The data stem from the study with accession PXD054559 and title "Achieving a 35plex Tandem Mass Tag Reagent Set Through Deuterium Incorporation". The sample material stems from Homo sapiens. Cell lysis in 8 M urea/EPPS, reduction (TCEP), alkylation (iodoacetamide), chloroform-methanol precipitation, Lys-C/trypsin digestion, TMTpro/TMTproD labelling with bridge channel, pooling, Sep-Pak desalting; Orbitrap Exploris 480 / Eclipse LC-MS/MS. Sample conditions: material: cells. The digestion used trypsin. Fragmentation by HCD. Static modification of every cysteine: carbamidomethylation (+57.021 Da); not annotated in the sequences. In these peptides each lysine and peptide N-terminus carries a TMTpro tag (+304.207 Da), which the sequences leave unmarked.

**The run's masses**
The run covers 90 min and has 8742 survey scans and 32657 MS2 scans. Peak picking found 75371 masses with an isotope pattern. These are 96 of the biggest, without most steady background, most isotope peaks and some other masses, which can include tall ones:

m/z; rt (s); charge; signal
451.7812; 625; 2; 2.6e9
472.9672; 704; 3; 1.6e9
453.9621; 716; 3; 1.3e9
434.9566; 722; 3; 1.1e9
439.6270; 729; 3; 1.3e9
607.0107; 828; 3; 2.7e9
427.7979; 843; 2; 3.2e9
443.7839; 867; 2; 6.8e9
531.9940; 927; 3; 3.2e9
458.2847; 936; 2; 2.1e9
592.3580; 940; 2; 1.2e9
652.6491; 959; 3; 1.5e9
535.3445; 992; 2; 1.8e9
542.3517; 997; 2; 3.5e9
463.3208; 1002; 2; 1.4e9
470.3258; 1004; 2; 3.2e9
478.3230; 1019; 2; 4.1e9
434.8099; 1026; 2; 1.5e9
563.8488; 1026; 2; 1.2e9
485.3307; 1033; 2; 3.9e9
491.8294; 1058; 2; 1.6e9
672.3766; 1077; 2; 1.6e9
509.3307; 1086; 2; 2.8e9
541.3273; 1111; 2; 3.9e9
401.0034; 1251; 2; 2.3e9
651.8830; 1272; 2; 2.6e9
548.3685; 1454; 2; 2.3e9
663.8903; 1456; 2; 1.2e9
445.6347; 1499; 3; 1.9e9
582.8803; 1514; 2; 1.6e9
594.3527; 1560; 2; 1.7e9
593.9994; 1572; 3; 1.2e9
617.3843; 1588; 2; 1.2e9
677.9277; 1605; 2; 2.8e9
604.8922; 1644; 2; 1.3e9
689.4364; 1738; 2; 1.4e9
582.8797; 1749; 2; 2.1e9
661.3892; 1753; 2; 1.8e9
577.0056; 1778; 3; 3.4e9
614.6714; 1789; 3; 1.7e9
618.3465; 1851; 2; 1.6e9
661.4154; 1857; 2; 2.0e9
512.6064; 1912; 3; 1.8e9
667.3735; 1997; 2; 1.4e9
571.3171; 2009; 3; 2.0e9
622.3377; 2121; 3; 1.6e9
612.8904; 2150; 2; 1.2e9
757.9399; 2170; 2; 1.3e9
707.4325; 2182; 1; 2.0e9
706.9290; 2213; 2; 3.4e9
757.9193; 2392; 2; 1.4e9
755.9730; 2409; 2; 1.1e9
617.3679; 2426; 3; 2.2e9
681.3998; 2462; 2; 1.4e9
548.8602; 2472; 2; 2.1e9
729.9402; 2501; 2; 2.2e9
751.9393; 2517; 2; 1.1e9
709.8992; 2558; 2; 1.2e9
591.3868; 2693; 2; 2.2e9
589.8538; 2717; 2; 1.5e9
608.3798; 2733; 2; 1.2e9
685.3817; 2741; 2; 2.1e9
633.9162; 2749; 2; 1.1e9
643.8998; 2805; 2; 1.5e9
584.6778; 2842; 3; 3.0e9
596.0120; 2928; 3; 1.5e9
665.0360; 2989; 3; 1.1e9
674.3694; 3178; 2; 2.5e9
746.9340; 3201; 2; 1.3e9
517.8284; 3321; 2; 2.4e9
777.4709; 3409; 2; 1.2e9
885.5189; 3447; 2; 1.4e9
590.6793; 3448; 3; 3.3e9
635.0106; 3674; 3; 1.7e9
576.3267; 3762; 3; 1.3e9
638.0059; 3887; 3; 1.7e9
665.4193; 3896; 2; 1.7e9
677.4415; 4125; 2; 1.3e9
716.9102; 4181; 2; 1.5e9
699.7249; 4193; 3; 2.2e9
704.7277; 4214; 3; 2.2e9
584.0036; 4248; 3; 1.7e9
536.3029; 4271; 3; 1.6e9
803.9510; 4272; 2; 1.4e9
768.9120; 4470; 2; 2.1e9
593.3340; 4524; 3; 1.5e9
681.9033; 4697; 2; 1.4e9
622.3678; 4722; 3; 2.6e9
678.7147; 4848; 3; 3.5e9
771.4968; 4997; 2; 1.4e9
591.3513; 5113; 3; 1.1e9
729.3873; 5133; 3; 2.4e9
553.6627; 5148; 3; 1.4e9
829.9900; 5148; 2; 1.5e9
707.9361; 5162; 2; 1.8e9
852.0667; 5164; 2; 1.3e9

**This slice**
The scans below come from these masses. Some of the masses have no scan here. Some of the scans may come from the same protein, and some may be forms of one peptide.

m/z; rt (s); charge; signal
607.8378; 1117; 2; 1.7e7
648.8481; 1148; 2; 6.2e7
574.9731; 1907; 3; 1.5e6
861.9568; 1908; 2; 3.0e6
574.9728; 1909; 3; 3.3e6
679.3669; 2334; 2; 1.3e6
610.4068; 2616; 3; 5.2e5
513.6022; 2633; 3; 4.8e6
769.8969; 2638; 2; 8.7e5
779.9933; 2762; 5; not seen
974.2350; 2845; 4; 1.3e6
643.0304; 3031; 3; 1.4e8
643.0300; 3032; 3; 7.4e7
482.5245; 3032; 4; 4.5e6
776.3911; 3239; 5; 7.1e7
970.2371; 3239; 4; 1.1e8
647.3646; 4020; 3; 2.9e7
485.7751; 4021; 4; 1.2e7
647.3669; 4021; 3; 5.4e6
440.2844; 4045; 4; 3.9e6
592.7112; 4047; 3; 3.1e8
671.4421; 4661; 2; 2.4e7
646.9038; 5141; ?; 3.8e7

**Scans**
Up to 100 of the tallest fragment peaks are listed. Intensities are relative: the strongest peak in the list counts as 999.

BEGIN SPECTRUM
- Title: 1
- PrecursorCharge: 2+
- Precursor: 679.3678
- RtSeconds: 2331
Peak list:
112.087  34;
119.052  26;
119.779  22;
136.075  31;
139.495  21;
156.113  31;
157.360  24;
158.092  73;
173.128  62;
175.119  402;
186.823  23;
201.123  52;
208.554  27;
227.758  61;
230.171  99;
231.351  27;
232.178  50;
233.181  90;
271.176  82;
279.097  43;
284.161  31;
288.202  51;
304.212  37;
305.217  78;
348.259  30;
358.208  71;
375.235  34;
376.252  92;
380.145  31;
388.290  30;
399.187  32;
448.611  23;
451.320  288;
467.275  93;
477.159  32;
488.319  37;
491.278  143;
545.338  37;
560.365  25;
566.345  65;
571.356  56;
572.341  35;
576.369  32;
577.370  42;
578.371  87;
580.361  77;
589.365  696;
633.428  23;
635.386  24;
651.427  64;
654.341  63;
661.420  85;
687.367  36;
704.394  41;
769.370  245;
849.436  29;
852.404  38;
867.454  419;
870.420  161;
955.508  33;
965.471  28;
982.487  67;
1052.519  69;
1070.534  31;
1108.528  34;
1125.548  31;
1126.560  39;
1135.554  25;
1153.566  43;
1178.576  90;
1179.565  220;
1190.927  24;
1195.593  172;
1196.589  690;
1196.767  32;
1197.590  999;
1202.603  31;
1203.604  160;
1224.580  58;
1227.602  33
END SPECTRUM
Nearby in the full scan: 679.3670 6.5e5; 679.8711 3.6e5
Likeliest peptide: ADYDTLSLR
Estimated confidence: 0.99
Alternatives: -
From: Plakophilin-3 (PKP3, Q9Y446)
Ions assigned:
m/z 175.119: y1+
m/z 288.202: y2+
m/z 375.235: y3+
m/z 488.319: y4+
m/z 589.365: y5+
m/z 704.394: y6+
m/z 867.454: y7+
m/z 982.487: y8+
m/z 376.252: b1+
m/z 491.278: b2+
m/z 654.341: b3+
m/z 769.370: b4+
m/z 870.420: b5+
m/z 1070.534: b7+
m/z 158.092: y1-NH3+
m/z 271.176: y2-NH3+
m/z 358.208: y3-NH3+
m/z 571.356: y5-H2O+
m/z 572.341: y5-NH3+
m/z 687.367: y6-NH3+
m/z 852.404: b5-H2O+
m/z 1052.519: b7-H2O+
m/z 348.259: a1+
m/z 380.145: int YDT
m/z 112.087: R-NH3 immonium
m/z 136.075: Y immonium
m/z 305.217: cleaved tag

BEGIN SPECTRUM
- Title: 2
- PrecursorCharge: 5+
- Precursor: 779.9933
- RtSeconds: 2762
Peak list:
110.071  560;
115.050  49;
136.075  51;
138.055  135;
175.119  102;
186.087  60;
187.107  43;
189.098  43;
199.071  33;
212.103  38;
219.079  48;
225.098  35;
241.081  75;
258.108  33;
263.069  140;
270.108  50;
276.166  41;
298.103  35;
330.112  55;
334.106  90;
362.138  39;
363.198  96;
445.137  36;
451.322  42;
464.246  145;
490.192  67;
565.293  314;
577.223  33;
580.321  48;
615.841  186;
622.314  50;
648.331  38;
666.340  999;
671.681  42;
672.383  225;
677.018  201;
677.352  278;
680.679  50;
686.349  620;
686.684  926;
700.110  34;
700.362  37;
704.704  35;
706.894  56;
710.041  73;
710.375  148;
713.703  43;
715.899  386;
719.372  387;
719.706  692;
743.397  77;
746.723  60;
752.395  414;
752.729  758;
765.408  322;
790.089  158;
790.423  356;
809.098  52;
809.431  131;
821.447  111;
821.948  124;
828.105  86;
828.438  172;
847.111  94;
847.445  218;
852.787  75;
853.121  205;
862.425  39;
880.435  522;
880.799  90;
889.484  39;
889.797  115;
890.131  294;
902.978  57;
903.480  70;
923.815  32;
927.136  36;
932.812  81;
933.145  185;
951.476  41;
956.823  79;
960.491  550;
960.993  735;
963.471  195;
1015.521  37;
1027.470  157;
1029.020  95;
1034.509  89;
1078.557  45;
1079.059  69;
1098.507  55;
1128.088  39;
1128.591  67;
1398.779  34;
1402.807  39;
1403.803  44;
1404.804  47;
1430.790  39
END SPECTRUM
Likeliest peptide: TERPVNSAALSPNYDHVVLGGGQEAM[+15.9949]DVTTTSTR selected as M+2
Estimated confidence: 0.98
Alternatives: -
From: Eukaryotic translation initiation factor 3 subunit I (EIF3I, Q13347)
Ions assigned:
m/z 175.119: y1+
m/z 276.166: y2+
m/z 363.198: y3+
m/z 464.246: y4+
m/z 565.293: y5+
m/z 666.340: y6+
m/z 765.408: y7+
m/z 880.435: y8+
m/z 1027.470: y9+
m/z 1098.507: y10+
m/z 580.321: b8++
m/z 615.841: b9++
m/z 672.383: b10++
m/z 1430.790: b11+
m/z 715.899: b11++
m/z 821.447: b13++
m/z 902.978: b14++
m/z 960.491: b15++
m/z 1029.020: b16++
m/z 686.349: b16+++
m/z 1078.557: b17++
m/z 719.372: b17+++
m/z 1128.088: b18++
m/z 752.395: b18+++
m/z 790.089: b19+++
m/z 809.098: b20+++
m/z 828.105: b21+++
m/z 847.111: b22+++
m/z 889.797: b23+++
m/z 932.812: b24+++
m/z 648.331: y6-H2O+
m/z 862.425: y8-H2O+
m/z 963.471: y9-CH4SO+
m/z 1034.509: y10-CH4SO+
m/z 706.894: b11-H2O++
m/z 115.050: int GG
m/z 186.087: int GQ
m/z 212.103: int PN
m/z 219.079: int AM[+15.9949]
m/z 258.108: int QE
m/z 263.069: int M[+15.9949]D
m/z 334.106: int AM[+15.9949]D
m/z 362.138: int M[+15.9949]DV
m/z 490.192: int PNYD
m/z 110.071: H immonium
m/z 136.075: Y immonium
m/z 686.684: b16+++ M+1
m/z 719.706: b17+++ M+1
m/z 752.729: b18+++ M+1
m/z 790.423: b19+++ M+1
m/z 809.431: b20+++ M+1
m/z 821.948: b13++ M+1
m/z 828.438: b21+++ M+1
m/z 847.445: b22+++ M+1
m/z 890.131: b23+++ M+1
m/z 903.480: b14++ M+1
m/z 933.145: b24+++ M+1
m/z 960.993: b15++ M+1
m/z 1079.059: b17++ M+1
m/z 1128.591: b18++ M+1

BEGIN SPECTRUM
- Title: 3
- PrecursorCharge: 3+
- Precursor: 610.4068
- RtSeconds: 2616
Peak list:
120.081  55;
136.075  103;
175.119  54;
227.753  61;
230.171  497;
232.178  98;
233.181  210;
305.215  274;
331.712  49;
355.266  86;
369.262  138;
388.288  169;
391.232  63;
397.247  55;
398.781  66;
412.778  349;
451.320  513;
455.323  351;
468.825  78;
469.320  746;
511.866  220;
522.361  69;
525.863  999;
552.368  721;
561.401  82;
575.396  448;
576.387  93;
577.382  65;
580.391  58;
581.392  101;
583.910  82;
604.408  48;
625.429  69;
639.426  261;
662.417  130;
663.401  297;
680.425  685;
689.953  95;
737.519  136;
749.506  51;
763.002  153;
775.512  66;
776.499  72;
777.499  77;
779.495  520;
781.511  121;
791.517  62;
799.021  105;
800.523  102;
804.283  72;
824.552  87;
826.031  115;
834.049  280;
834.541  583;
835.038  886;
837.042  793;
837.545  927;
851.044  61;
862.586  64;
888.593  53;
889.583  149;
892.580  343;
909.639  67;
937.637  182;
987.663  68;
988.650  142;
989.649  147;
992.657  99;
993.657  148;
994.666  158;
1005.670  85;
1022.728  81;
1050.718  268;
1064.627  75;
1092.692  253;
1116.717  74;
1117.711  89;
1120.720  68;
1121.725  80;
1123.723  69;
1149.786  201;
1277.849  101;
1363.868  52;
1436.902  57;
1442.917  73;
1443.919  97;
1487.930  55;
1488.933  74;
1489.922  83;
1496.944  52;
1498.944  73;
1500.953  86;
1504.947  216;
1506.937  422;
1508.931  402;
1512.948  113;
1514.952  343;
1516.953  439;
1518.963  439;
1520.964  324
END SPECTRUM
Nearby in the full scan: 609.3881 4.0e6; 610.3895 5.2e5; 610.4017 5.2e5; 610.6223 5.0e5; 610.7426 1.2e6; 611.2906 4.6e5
Likeliest peptide: KSLLVQTK
Estimated confidence: 0.99
Alternatives: -
From: Large ribosomal subunit protein uL3 (RPL3, P39023)
Ions assigned:
m/z 451.320: y1+
m/z 552.368: y2+
m/z 680.425: y3+
m/z 779.495: y4+
m/z 892.580: y5+
m/z 1005.670: y6+
m/z 1092.692: y7+
m/z 737.519: b1+
m/z 369.262: b1++
m/z 824.552: b2+
m/z 412.778: b2++
m/z 937.637: b3+
m/z 469.320: b3++
m/z 1050.718: b4+
m/z 525.863: b4++
m/z 1149.786: b5+
m/z 575.396: b5++
m/z 1277.849: b6+
m/z 639.426: b6++
m/z 689.953: b7++
m/z 662.417: y3-H2O+
m/z 663.401: y3-NH3+
m/z 331.712: y3-H2O++
m/z 909.639: a3+
m/z 1022.728: a4+
m/z 604.408: parent-H2O+++
m/z 305.215: cleaved tag

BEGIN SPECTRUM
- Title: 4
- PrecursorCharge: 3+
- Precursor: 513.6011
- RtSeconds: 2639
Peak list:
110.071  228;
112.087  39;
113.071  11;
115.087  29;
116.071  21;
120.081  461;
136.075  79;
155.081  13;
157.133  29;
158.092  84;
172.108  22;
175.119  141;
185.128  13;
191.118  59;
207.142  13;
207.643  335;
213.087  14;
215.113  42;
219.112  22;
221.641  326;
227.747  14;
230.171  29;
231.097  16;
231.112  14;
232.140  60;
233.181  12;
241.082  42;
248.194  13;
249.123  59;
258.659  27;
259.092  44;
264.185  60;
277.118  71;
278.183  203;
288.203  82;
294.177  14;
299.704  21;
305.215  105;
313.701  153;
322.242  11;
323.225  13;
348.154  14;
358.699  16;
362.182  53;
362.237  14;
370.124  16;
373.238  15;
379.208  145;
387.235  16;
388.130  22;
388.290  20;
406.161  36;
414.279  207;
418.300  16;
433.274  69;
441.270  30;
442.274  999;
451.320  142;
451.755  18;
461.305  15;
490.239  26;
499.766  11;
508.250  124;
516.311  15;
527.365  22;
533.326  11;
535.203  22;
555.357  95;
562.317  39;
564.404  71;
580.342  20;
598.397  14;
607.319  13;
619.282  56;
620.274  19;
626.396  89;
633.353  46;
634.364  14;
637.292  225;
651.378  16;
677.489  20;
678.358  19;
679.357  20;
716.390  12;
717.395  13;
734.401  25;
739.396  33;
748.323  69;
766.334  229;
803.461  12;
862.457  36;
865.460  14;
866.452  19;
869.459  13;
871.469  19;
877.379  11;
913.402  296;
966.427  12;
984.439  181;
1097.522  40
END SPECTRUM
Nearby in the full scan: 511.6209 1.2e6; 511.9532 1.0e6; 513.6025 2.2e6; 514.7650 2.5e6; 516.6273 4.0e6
Likeliest peptide: HLAFEEEFGR
Estimated confidence: 0.99
Alternatives: -
From: Eukaryotic translation initiation factor 3 subunit I (EIF3I, Q13347)
Ions assigned:
m/z 175.119: y1+
m/z 232.140: y2+
m/z 379.208: y3+
m/z 508.250: y4+
m/z 637.292: y5+
m/z 766.334: y6+
m/z 913.402: y7+
m/z 984.439: y8+
m/z 1097.522: y9+
m/z 442.274: b1+
m/z 221.641: b1++
m/z 555.357: b2+
m/z 278.183: b2++
m/z 626.396: b3+
m/z 313.701: b3++
m/z 387.235: b4++
m/z 451.755: b5++
m/z 158.092: y1-NH3+
m/z 215.113: y2-NH3+
m/z 362.182: y3-NH3+
m/z 490.239: y4-H2O+
m/z 619.282: y5-H2O+
m/z 620.274: y5-NH3+
m/z 748.323: y6-H2O+
m/z 966.427: y8-H2O+
m/z 414.279: a1+
m/z 527.365: a2+
m/z 598.397: a3+
m/z 157.133: int LA-CO
m/z 185.128: int LA
m/z 191.118: int AF-CO
m/z 219.112: int AF
m/z 231.097: int EE-CO
m/z 241.082: int EE-H2O
m/z 249.123: int FE-CO
m/z 259.092: int EE
m/z 277.118: int FE
m/z 348.154: int AFE
m/z 406.161: int FEE
m/z 535.203: int FEEE
m/z 110.071: H immonium
m/z 112.087: R-NH3 immonium
m/z 120.081: F immonium
m/z 305.215: cleaved tag

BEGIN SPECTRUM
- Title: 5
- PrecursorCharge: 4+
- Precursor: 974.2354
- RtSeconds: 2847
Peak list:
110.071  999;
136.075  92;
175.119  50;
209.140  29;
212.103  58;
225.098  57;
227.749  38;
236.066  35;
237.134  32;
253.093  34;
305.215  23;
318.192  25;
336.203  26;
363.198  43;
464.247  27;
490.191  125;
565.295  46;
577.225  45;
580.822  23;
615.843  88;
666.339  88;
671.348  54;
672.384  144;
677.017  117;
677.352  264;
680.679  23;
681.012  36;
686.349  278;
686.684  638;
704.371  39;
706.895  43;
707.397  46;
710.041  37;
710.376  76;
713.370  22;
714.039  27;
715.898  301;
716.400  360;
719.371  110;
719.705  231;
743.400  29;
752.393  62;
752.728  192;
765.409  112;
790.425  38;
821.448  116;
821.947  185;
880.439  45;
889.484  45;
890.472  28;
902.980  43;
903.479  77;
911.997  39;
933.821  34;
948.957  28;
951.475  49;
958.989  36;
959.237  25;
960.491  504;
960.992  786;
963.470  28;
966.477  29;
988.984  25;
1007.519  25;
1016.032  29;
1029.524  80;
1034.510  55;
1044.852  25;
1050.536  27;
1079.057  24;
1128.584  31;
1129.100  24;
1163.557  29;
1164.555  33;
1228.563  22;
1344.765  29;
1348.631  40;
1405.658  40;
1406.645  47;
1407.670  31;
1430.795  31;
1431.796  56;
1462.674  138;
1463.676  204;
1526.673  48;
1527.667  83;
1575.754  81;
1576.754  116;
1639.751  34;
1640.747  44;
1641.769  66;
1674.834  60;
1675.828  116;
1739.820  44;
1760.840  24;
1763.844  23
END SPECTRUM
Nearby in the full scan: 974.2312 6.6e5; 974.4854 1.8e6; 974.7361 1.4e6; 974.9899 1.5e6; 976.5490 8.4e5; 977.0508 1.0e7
Likeliest peptide: TERPVNSAALSPNYDHVVLGGGQEAM[+15.9949]DVTTTSTR
Estimated confidence: 0.99
Alternatives: -
From: Eukaryotic translation initiation factor 3 subunit I (EIF3I, Q13347)
Ions assigned:
m/z 175.119: y1+
m/z 363.198: y3+
m/z 464.247: y4+
m/z 565.295: y5+
m/z 666.339: y6+
m/z 765.409: y7+
m/z 880.439: y8+
m/z 1526.673: y15+
m/z 1639.751: y16+
m/z 1163.557: y33+++
m/z 615.843: b9++
m/z 672.384: b10++
m/z 1430.795: b11+
m/z 715.898: b11++
m/z 821.448: b13++
m/z 902.980: b14++
m/z 960.491: b15++
m/z 686.349: b16+++
m/z 719.371: b17+++
m/z 752.393: b18+++
m/z 963.470: y9-CH4SO+
m/z 1034.510: y10-CH4SO+
m/z 1348.631: y13-CH4SO+
m/z 1405.658: y14-CH4SO+
m/z 1462.674: y15-CH4SO+
m/z 1575.754: y16-CH4SO+
m/z 1674.834: y17-CH4SO+
m/z 706.895: b11-H2O++
m/z 951.475: b15-H2O++
m/z 336.203: int HVV
m/z 490.191: int PNYD
m/z 110.071: H immonium
m/z 136.075: Y immonium
m/z 305.215: cleaved tag
m/z 686.684: b16+++ M+1
m/z 707.397: b11-H2O++ M+1
m/z 716.400: b11++ M+1
m/z 719.705: b17+++ M+1
m/z 821.947: b13++ M+1
m/z 903.479: b14++ M+1
m/z 960.992: b15++ M+1
m/z 1463.676: y15-CH4SO+ M+1
m/z 1527.667: y15+ M+1
m/z 1576.754: y16-CH4SO+ M+1
m/z 1640.747: y16+ M+1
m/z 1675.828: y17-CH4SO+ M+1

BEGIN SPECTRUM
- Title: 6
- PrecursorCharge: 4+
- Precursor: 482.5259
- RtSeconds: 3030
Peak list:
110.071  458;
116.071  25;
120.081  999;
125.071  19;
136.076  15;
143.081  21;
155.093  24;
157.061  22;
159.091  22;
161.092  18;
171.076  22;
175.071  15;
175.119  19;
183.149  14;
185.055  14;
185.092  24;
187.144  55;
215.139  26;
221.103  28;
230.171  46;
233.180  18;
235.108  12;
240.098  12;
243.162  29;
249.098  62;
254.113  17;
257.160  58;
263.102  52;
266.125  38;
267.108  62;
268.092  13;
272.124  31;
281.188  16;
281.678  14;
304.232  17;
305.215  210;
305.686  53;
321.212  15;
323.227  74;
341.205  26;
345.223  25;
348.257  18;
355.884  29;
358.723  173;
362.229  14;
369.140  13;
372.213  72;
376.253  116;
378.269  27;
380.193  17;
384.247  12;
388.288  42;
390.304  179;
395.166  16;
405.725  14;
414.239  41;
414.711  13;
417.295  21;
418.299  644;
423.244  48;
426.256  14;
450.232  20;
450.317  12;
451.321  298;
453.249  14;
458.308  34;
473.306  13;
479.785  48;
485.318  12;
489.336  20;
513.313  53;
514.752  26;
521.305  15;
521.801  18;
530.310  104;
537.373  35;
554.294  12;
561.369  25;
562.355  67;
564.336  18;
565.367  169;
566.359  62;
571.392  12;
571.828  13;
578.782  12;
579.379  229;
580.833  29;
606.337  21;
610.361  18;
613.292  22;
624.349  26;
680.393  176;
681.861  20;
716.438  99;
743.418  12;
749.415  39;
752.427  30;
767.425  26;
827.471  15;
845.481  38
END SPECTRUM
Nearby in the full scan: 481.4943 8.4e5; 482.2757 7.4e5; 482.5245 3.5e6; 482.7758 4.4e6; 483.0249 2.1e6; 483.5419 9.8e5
Likeliest peptide: LFDSTTLEHQK
Estimated confidence: 0.99
Alternatives: -
From: Eukaryotic translation initiation factor 3 subunit I (EIF3I, Q13347)
Ions assigned:
m/z 451.321: y1+
m/z 579.379: y2+
m/z 716.438: y3+
m/z 358.723: y3++
m/z 845.481: y4+
m/z 423.244: y4++
m/z 479.785: y5++
m/z 530.310: y6++
m/z 580.833: y7++
m/z 624.349: y8++
m/z 681.861: y9++
m/z 418.299: b1+
m/z 565.367: b2+
m/z 680.393: b3+
m/z 767.425: b4+
m/z 561.369: y2-H2O+
m/z 562.355: y2-NH3+
m/z 281.678: y2-NH3++
m/z 827.471: y4-H2O+
m/z 414.239: y4-H2O++
m/z 521.305: y6-H2O++
m/z 521.801: y6-NH3++
m/z 571.828: y7-H2O++
m/z 749.415: b4-H2O+
m/z 390.304: a1+
m/z 537.373: a2+
m/z 187.144: int TL-CO
m/z 215.139: int TL
m/z 235.108: int FD-CO
m/z 249.098: int EH-H2O
m/z 263.102: int FD
m/z 266.125: int HQ
m/z 267.108: int EH
m/z 380.193: int LEH
m/z 395.166: int EHQ
m/z 110.071: H immonium
m/z 120.081: F immonium
m/z 305.215: cleaved tag

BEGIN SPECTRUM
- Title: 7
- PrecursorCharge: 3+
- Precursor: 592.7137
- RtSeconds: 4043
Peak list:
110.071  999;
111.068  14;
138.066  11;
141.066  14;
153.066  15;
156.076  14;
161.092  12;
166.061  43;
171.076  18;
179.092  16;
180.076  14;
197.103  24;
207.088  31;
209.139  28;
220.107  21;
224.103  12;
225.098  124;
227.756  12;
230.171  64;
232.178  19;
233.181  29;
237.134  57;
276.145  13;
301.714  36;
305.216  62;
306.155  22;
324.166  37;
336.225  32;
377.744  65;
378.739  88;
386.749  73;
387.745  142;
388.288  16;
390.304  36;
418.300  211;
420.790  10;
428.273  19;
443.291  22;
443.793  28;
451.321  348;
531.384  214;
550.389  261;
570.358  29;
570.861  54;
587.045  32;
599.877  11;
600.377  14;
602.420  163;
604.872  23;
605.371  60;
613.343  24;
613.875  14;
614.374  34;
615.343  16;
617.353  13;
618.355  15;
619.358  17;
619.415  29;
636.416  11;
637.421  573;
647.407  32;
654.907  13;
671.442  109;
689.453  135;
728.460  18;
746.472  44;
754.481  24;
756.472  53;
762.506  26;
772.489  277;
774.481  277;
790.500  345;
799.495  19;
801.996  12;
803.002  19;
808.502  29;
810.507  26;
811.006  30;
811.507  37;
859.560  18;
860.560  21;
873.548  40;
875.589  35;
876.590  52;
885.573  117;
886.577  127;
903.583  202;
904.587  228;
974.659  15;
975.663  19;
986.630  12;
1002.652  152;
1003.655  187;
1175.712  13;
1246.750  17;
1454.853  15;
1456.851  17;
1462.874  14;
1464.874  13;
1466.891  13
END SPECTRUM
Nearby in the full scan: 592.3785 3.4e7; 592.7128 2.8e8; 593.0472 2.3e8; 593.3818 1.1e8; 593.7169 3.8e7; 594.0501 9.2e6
Likeliest peptide: LLASTLVHSVK
Estimated confidence: 0.99
Alternatives: -
From: Bcl-2-associated transcription factor 1 (BCLAF1, Q9NYF8)
Ions assigned:
m/z 451.321: y1+
m/z 550.389: y2+
m/z 637.421: y3+
m/z 774.481: y4+
m/z 387.745: y4++
m/z 873.548: y5+
m/z 986.630: y6+
m/z 418.300: b1+
m/z 531.384: b2+
m/z 602.420: b3+
m/z 689.453: b4+
m/z 790.500: b5+
m/z 903.583: b6+
m/z 1002.652: b7+
m/z 570.358: b8++
m/z 613.875: b9++
m/z 619.415: y3-H2O+
m/z 756.472: y4-H2O+
m/z 378.739: y4-H2O++
m/z 428.273: y5-H2O++
m/z 614.374: y9-H2O++
m/z 671.442: b4-H2O+
m/z 772.489: b5-H2O+
m/z 885.573: b6-H2O+
m/z 604.872: b9-H2O++
m/z 390.304: a1+
m/z 762.506: a5+
m/z 875.589: a6+
m/z 974.659: a7+
m/z 197.103: int HS-CO
m/z 207.088: int HS-H2O
m/z 209.139: int VH-CO
m/z 225.098: int HS
m/z 237.134: int VH
m/z 306.155: int VHS-H2O
m/z 324.166: int VHS
m/z 110.071: H immonium
m/z 305.216: cleaved tag
m/z 886.577: b6-H2O+ M+1
m/z 904.587: b6+ M+1
m/z 1003.655: b7+ M+1

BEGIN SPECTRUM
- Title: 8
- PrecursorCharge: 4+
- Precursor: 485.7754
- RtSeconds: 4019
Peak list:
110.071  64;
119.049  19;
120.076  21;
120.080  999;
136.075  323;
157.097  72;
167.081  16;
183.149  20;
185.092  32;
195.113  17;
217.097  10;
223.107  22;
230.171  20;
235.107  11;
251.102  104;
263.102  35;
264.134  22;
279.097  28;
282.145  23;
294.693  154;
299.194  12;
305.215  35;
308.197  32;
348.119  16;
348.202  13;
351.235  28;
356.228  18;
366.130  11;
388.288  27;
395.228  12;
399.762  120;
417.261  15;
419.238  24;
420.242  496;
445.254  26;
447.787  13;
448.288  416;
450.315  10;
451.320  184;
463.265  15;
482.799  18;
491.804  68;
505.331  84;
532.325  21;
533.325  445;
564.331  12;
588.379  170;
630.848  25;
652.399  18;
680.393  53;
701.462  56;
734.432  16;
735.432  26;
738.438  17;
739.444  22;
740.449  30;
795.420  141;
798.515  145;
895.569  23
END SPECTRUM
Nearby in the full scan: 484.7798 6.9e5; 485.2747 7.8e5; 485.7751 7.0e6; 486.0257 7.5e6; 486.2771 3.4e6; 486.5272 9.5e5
Likeliest peptide: DLFDYSPPLHK
Estimated confidence: 0.99
Alternatives: -
From: Bcl-2-associated transcription factor 1 (BCLAF1, Q9NYF8)
Ions assigned:
m/z 451.320: y1+
m/z 588.379: y2+
m/z 294.693: y2++
m/z 701.462: y3+
m/z 351.235: y3++
m/z 798.515: y4+
m/z 399.762: y4++
m/z 895.569: y5+
m/z 448.288: y5++
m/z 299.194: y5+++
m/z 491.804: y6++
m/z 630.848: y8++
m/z 420.242: b1+
m/z 533.325: b2+
m/z 680.393: b3+
m/z 795.420: b4+
m/z 482.799: y6-H2O++
m/z 564.331: y7-H2O++
m/z 505.331: a2+
m/z 652.399: a3+
m/z 157.097: int SP-CO
m/z 167.081: int SP-H2O
m/z 185.092: int SP
m/z 195.113: int PP
m/z 223.107: int YS-CO
m/z 235.107: int FD-CO
m/z 251.102: int YS
m/z 263.102: int FD
m/z 264.134: int SPP-H2O
m/z 279.097: int DY
m/z 282.145: int SPP
m/z 308.197: int PPL
m/z 348.119: int DYS-H2O
m/z 348.202: int PLH
m/z 366.130: int DYS
m/z 395.228: int SPPL
m/z 445.254: int PPLH
m/z 110.071: H immonium
m/z 120.080: F immonium
m/z 136.075: Y immonium
m/z 305.215: cleaved tag

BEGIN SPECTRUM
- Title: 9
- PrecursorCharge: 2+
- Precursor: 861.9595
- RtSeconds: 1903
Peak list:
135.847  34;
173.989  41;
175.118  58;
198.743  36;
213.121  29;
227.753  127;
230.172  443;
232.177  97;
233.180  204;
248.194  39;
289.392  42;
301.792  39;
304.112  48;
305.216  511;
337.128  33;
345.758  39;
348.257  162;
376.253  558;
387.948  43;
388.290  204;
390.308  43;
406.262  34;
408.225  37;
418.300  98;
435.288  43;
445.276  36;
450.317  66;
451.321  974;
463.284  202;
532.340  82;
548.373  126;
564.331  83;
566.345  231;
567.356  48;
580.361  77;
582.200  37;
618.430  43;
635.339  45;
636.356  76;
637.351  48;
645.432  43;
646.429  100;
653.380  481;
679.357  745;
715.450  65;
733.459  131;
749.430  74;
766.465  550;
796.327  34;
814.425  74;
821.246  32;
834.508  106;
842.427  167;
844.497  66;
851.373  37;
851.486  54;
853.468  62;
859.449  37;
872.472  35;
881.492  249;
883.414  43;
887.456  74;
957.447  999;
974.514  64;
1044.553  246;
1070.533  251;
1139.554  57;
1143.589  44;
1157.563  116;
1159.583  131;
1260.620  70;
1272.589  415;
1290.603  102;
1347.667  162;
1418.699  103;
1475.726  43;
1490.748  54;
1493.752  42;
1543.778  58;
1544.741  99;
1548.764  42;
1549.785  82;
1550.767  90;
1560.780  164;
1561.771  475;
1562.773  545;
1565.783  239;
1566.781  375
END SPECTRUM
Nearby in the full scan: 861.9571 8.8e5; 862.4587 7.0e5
Likeliest peptide: ASTDYDLSDK
Estimated confidence: 0.99
Alternatives: -
From: Large ribosomal subunit protein uL3 (RPL3, P39023)
Ions assigned:
m/z 451.321: y1+
m/z 566.345: y2+
m/z 653.380: y3+
m/z 766.465: y4+
m/z 881.492: y5+
m/z 1044.553: y6+
m/z 1159.583: y7+
m/z 1260.620: y8+
m/z 1347.667: y9+
m/z 376.253: b1+
m/z 463.284: b2+
m/z 564.331: b3+
m/z 679.357: b4+
m/z 842.427: b5+
m/z 957.447: b6+
m/z 1070.533: b7+
m/z 1157.563: b8+
m/z 1272.589: b9+
m/z 636.356: y3-NH3+
m/z 749.430: y4-NH3+
m/z 445.276: b2-H2O+
m/z 1139.554: b8-H2O+
m/z 348.257: a1+
m/z 435.288: a2+
m/z 814.425: a5+
m/z 304.112: int STD
m/z 305.216: cleaved tag

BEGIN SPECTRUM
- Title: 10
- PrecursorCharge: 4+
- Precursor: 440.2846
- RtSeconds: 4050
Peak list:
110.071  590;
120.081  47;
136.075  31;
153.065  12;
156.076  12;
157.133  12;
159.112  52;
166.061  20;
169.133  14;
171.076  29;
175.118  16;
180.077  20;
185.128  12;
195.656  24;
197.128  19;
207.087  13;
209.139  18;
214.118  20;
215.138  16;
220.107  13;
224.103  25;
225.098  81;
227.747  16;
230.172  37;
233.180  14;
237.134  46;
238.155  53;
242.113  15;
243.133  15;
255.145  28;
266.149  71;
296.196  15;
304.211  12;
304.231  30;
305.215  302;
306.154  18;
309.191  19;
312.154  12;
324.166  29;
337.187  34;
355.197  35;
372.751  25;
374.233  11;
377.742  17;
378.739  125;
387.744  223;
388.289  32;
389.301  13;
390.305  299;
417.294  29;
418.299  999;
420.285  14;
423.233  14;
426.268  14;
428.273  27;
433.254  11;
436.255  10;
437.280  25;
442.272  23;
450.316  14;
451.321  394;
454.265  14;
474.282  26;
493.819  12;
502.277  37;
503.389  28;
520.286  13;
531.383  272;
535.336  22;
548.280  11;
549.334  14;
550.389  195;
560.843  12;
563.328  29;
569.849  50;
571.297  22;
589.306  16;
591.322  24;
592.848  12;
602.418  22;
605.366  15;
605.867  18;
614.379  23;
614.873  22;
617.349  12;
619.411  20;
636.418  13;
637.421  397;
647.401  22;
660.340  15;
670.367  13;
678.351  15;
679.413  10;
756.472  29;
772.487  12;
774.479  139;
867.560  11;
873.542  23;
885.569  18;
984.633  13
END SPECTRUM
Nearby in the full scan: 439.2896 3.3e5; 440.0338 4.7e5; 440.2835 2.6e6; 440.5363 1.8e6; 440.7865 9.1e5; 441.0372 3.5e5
Against scan 7, the neutral mass is about 18.01 Da lighter. Recurring here: scan 7's b2+, b3+, y1+, y2+, y3+, y4+, y4++ and y5+. Shifted by that mass: scan 7's b5+ to 772.487, b6+ to 885.569, b7+ to 984.633.
Likeliest peptide: LLAST[-18.0106]LVHSVK
Estimated confidence: 0.75
Alternatives: LLAS[-18.0106]TLVHSVK - 0.10
Too few site-determining ions to place the modification firmly.
From: Bcl-2-associated transcription factor 1 (BCLAF1, Q9NYF8)
Ions assigned for the first candidate:
m/z 451.321: y1+
m/z 550.389: y2+
m/z 637.421: y3+
m/z 774.479: y4+
m/z 387.744: y4++
m/z 873.542: y5+
m/z 437.280: y5++
m/z 493.819: y6++
m/z 535.336: y7++
m/z 614.379: y9++
m/z 418.299: b1+
m/z 531.383: b2+
m/z 602.418: b3+
m/z 772.487: b5+
m/z 885.569: b6+
m/z 984.633: b7+
m/z 619.411: y3-H2O+
m/z 756.472: y4-H2O+
m/z 378.739: y4-H2O++
m/z 428.273: y5-H2O++
m/z 569.849: y8-H2O++
m/z 605.366: y9-H2O++
m/z 867.560: b6-H2O+
m/z 390.305: a1+
m/z 503.389: a2+
m/z 153.065: int ST[-18.0106]-H2O
m/z 157.133: int LA-CO
m/z 169.133: int T[-18.0106]L-CO
m/z 171.076: int ST[-18.0106]
m/z 185.128: int LA
m/z 197.128: int T[-18.0106]L
m/z 207.087: int HS-H2O
m/z 209.139: int VH-CO
m/z 224.103: int AST[-18.0106]-H2O
m/z 225.098: int HS
m/z 237.134: int VH
m/z 242.113: int AST[-18.0106]
m/z 296.196: int T[-18.0106]LV
m/z 306.154: int VHS-H2O
m/z 324.166: int VHS
m/z 355.197: int LAST[-18.0106]
m/z 423.233: int VHSV
m/z 433.254: int T[-18.0106]LVH
m/z 110.071: H immonium
m/z 305.215: cleaved tag
m/z 605.867: y9-H2O++ M+1

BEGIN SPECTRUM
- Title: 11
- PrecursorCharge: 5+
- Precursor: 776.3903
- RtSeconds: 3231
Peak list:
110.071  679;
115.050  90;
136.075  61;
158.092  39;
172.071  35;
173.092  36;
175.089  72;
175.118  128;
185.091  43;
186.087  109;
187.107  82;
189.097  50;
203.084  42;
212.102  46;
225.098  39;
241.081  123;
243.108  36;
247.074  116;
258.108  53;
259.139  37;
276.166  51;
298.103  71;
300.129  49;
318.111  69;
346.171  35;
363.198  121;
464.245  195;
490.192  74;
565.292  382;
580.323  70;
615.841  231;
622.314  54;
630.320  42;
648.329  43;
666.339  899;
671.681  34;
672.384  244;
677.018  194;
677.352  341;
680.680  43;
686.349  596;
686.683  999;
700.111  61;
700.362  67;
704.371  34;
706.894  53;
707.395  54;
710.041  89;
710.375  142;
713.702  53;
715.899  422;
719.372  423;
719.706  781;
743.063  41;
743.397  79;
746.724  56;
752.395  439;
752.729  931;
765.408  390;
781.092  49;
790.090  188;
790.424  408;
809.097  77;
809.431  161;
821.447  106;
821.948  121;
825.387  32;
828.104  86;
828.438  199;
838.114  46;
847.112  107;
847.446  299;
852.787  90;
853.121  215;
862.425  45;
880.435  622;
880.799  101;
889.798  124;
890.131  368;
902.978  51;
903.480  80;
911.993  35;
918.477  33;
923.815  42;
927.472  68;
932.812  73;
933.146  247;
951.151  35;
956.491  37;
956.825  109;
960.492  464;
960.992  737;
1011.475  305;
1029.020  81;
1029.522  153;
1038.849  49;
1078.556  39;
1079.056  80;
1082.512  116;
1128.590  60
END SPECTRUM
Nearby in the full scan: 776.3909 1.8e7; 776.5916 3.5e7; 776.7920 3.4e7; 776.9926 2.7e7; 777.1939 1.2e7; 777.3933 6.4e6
Against scan 5, this peptide measures about 16.00 Da lighter. Recurring here: scan 5's b18+++, y1+, y3+, y4+, y5+, y6+, y7+ and y8+.
Likeliest peptide: TERPVNSAALSPNYDHVVLGGGQEAMDVTTTSTR
Estimated confidence: 0.99
Alternatives: -
From: Eukaryotic translation initiation factor 3 subunit I (EIF3I, Q13347)
Ions assigned:
m/z 175.118: y1+
m/z 276.166: y2+
m/z 363.198: y3+
m/z 464.245: y4+
m/z 565.292: y5+
m/z 666.339: y6+
m/z 765.408: y7+
m/z 880.435: y8+
m/z 1011.475: y9+
m/z 1082.512: y10+
m/z 580.323: b8++
m/z 615.841: b9++
m/z 672.384: b10++
m/z 715.899: b11++
m/z 821.447: b13++
m/z 902.978: b14++
m/z 960.492: b15++
m/z 1029.020: b16++
m/z 686.349: b16+++
m/z 1078.556: b17++
m/z 719.372: b17+++
m/z 752.395: b18+++
m/z 790.090: b19+++
m/z 809.097: b20+++
m/z 828.104: b21+++
m/z 847.112: b22+++
m/z 889.798: b23+++
m/z 932.812: b24+++
m/z 956.491: b25+++
m/z 158.092: y1-NH3+
m/z 259.139: y2-NH3+
m/z 346.171: y3-NH3+
m/z 648.329: y6-H2O+
m/z 862.425: y8-H2O+
m/z 706.894: b11-H2O++
m/z 115.050: int GG
m/z 172.071: int GGG
m/z 175.089: int AM-CO
m/z 185.091: int SP
m/z 186.087: int GQ
m/z 203.084: int AM
m/z 212.102: int PN
m/z 243.108: int GGQ
m/z 247.074: int MD
m/z 258.108: int QE
m/z 300.129: int GGGQ
m/z 318.111: int AMD
m/z 490.192: int PNYD
m/z 110.071: H immonium
m/z 136.075: Y immonium
m/z 686.683: b16+++ M+1
m/z 707.395: b11-H2O++ M+1
m/z 719.706: b17+++ M+1
m/z 752.729: b18+++ M+1
m/z 790.424: b19+++ M+1
m/z 809.431: b20+++ M+1
m/z 821.948: b13++ M+1
m/z 828.438: b21+++ M+1
m/z 847.446: b22+++ M+1
m/z 890.131: b23+++ M+1
m/z 903.480: b14++ M+1
m/z 956.825: b25+++ M+1
m/z 960.992: b15++ M+1
m/z 1029.522: b16++ M+1
m/z 1079.056: b17++ M+1

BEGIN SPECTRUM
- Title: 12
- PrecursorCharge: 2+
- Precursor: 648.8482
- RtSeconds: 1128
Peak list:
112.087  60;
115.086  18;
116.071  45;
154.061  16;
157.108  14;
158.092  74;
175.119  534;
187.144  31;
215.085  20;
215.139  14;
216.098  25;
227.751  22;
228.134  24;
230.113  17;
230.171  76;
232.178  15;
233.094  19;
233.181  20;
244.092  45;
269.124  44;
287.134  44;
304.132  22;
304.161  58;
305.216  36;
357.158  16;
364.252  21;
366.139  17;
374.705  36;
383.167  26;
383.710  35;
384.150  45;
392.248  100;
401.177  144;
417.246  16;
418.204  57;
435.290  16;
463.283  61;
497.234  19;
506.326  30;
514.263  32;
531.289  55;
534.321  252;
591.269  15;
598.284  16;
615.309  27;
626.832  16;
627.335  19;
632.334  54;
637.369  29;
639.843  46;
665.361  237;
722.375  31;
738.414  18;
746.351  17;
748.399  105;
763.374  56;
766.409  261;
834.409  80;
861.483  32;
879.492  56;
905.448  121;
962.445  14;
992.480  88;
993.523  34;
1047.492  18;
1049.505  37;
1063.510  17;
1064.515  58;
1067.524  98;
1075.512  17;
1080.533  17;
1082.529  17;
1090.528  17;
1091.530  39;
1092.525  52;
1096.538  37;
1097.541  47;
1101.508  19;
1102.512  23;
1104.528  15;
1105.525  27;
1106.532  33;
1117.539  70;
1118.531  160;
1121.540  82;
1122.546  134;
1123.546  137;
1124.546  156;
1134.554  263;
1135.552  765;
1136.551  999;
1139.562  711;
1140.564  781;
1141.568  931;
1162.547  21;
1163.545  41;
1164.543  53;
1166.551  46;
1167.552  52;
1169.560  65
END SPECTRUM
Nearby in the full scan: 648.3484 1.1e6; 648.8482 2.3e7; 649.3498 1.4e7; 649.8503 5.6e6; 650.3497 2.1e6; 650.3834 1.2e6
Likeliest peptide: SAAMTLNER
Estimated confidence: 0.99
Alternatives: -
From: Bcl-2-associated transcription factor 1 (BCLAF1, Q9NYF8)
Ions assigned:
m/z 175.119: y1+
m/z 304.161: y2+
m/z 418.204: y3+
m/z 531.289: y4+
m/z 632.334: y5+
m/z 763.374: y6+
m/z 834.409: y7+
m/z 905.448: y8+
m/z 392.248: b1+
m/z 463.283: b2+
m/z 534.321: b3+
m/z 665.361: b4+
m/z 766.409: b5+
m/z 879.492: b6+
m/z 993.523: b7+
m/z 157.108: y1-H2O+
m/z 158.092: y1-NH3+
m/z 287.134: y2-NH3+
m/z 401.177: y3-NH3+
m/z 514.263: y4-NH3+
m/z 615.309: y5-NH3+
m/z 746.351: y6-NH3+
m/z 748.399: b5-H2O+
m/z 861.483: b6-H2O+
m/z 364.252: a1+
m/z 435.290: a2+
m/z 506.326: a3+
m/z 637.369: a4+
m/z 738.414: a5+
m/z 639.843: parent-H2O++
m/z 304.132: int AMT
m/z 112.087: R-NH3 immonium
m/z 305.216: cleaved tag

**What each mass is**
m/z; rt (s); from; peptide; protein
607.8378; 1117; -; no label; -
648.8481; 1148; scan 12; SAAMTLNER; BCLAF1
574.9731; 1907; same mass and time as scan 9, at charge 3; ASTDYDLSDK; RPL3
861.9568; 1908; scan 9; ASTDYDLSDK; RPL3
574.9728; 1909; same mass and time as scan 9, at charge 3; ASTDYDLSDK; RPL3
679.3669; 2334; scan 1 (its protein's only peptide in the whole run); ADYDTLSLR; PKP3 (rests on one peptide)
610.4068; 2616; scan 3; KSLLVQTK; RPL3
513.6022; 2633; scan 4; HLAFEEEFGR; EIF3I
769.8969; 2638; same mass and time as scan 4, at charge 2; HLAFEEEFGR; EIF3I
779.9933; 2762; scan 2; TERPVNSAALSPNYDHVVLGGGQEAM[+15.9949]DVTTTSTR selected as M+2; EIF3I
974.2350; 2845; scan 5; TERPVNSAALSPNYDHVVLGGGQEAM[+15.9949]DVTTTSTR; EIF3I
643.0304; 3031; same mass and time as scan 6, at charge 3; LFDSTTLEHQK; EIF3I
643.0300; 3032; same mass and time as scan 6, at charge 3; LFDSTTLEHQK; EIF3I
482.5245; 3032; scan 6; LFDSTTLEHQK; EIF3I
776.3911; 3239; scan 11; TERPVNSAALSPNYDHVVLGGGQEAMDVTTTSTR; EIF3I
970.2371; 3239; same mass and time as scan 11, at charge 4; TERPVNSAALSPNYDHVVLGGGQEAMDVTTTSTR; EIF3I
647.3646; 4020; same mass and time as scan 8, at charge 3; DLFDYSPPLHK; BCLAF1
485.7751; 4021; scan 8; DLFDYSPPLHK; BCLAF1
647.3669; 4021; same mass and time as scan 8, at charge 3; DLFDYSPPLHK; BCLAF1
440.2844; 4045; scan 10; LLAST[-18.0106]LVHSVK (site uncertain); BCLAF1
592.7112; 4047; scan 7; LLASTLVHSVK; BCLAF1
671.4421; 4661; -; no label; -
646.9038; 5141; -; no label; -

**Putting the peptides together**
- Scans 2, 4, 5, 6 and 11: 3 peptides of Eukaryotic translation initiation factor 3 subunit I (EIF3I, Q13347). These scans cover residues 214-224, 228-261 and 271-280 of its 325 residues.
- Scans 3 and 9: 2 peptides of Large ribosomal subunit protein uL3 (RPL3, P39023). These scans cover residues 303-312 and 349-356 of its 403 residues.
- Scans 7, 8, 10 and 12: 3 peptides of Bcl-2-associated transcription factor 1 (BCLAF1, Q9NYF8). These scans cover residues 507-517, 570-580 and 623-631 of its 920 residues.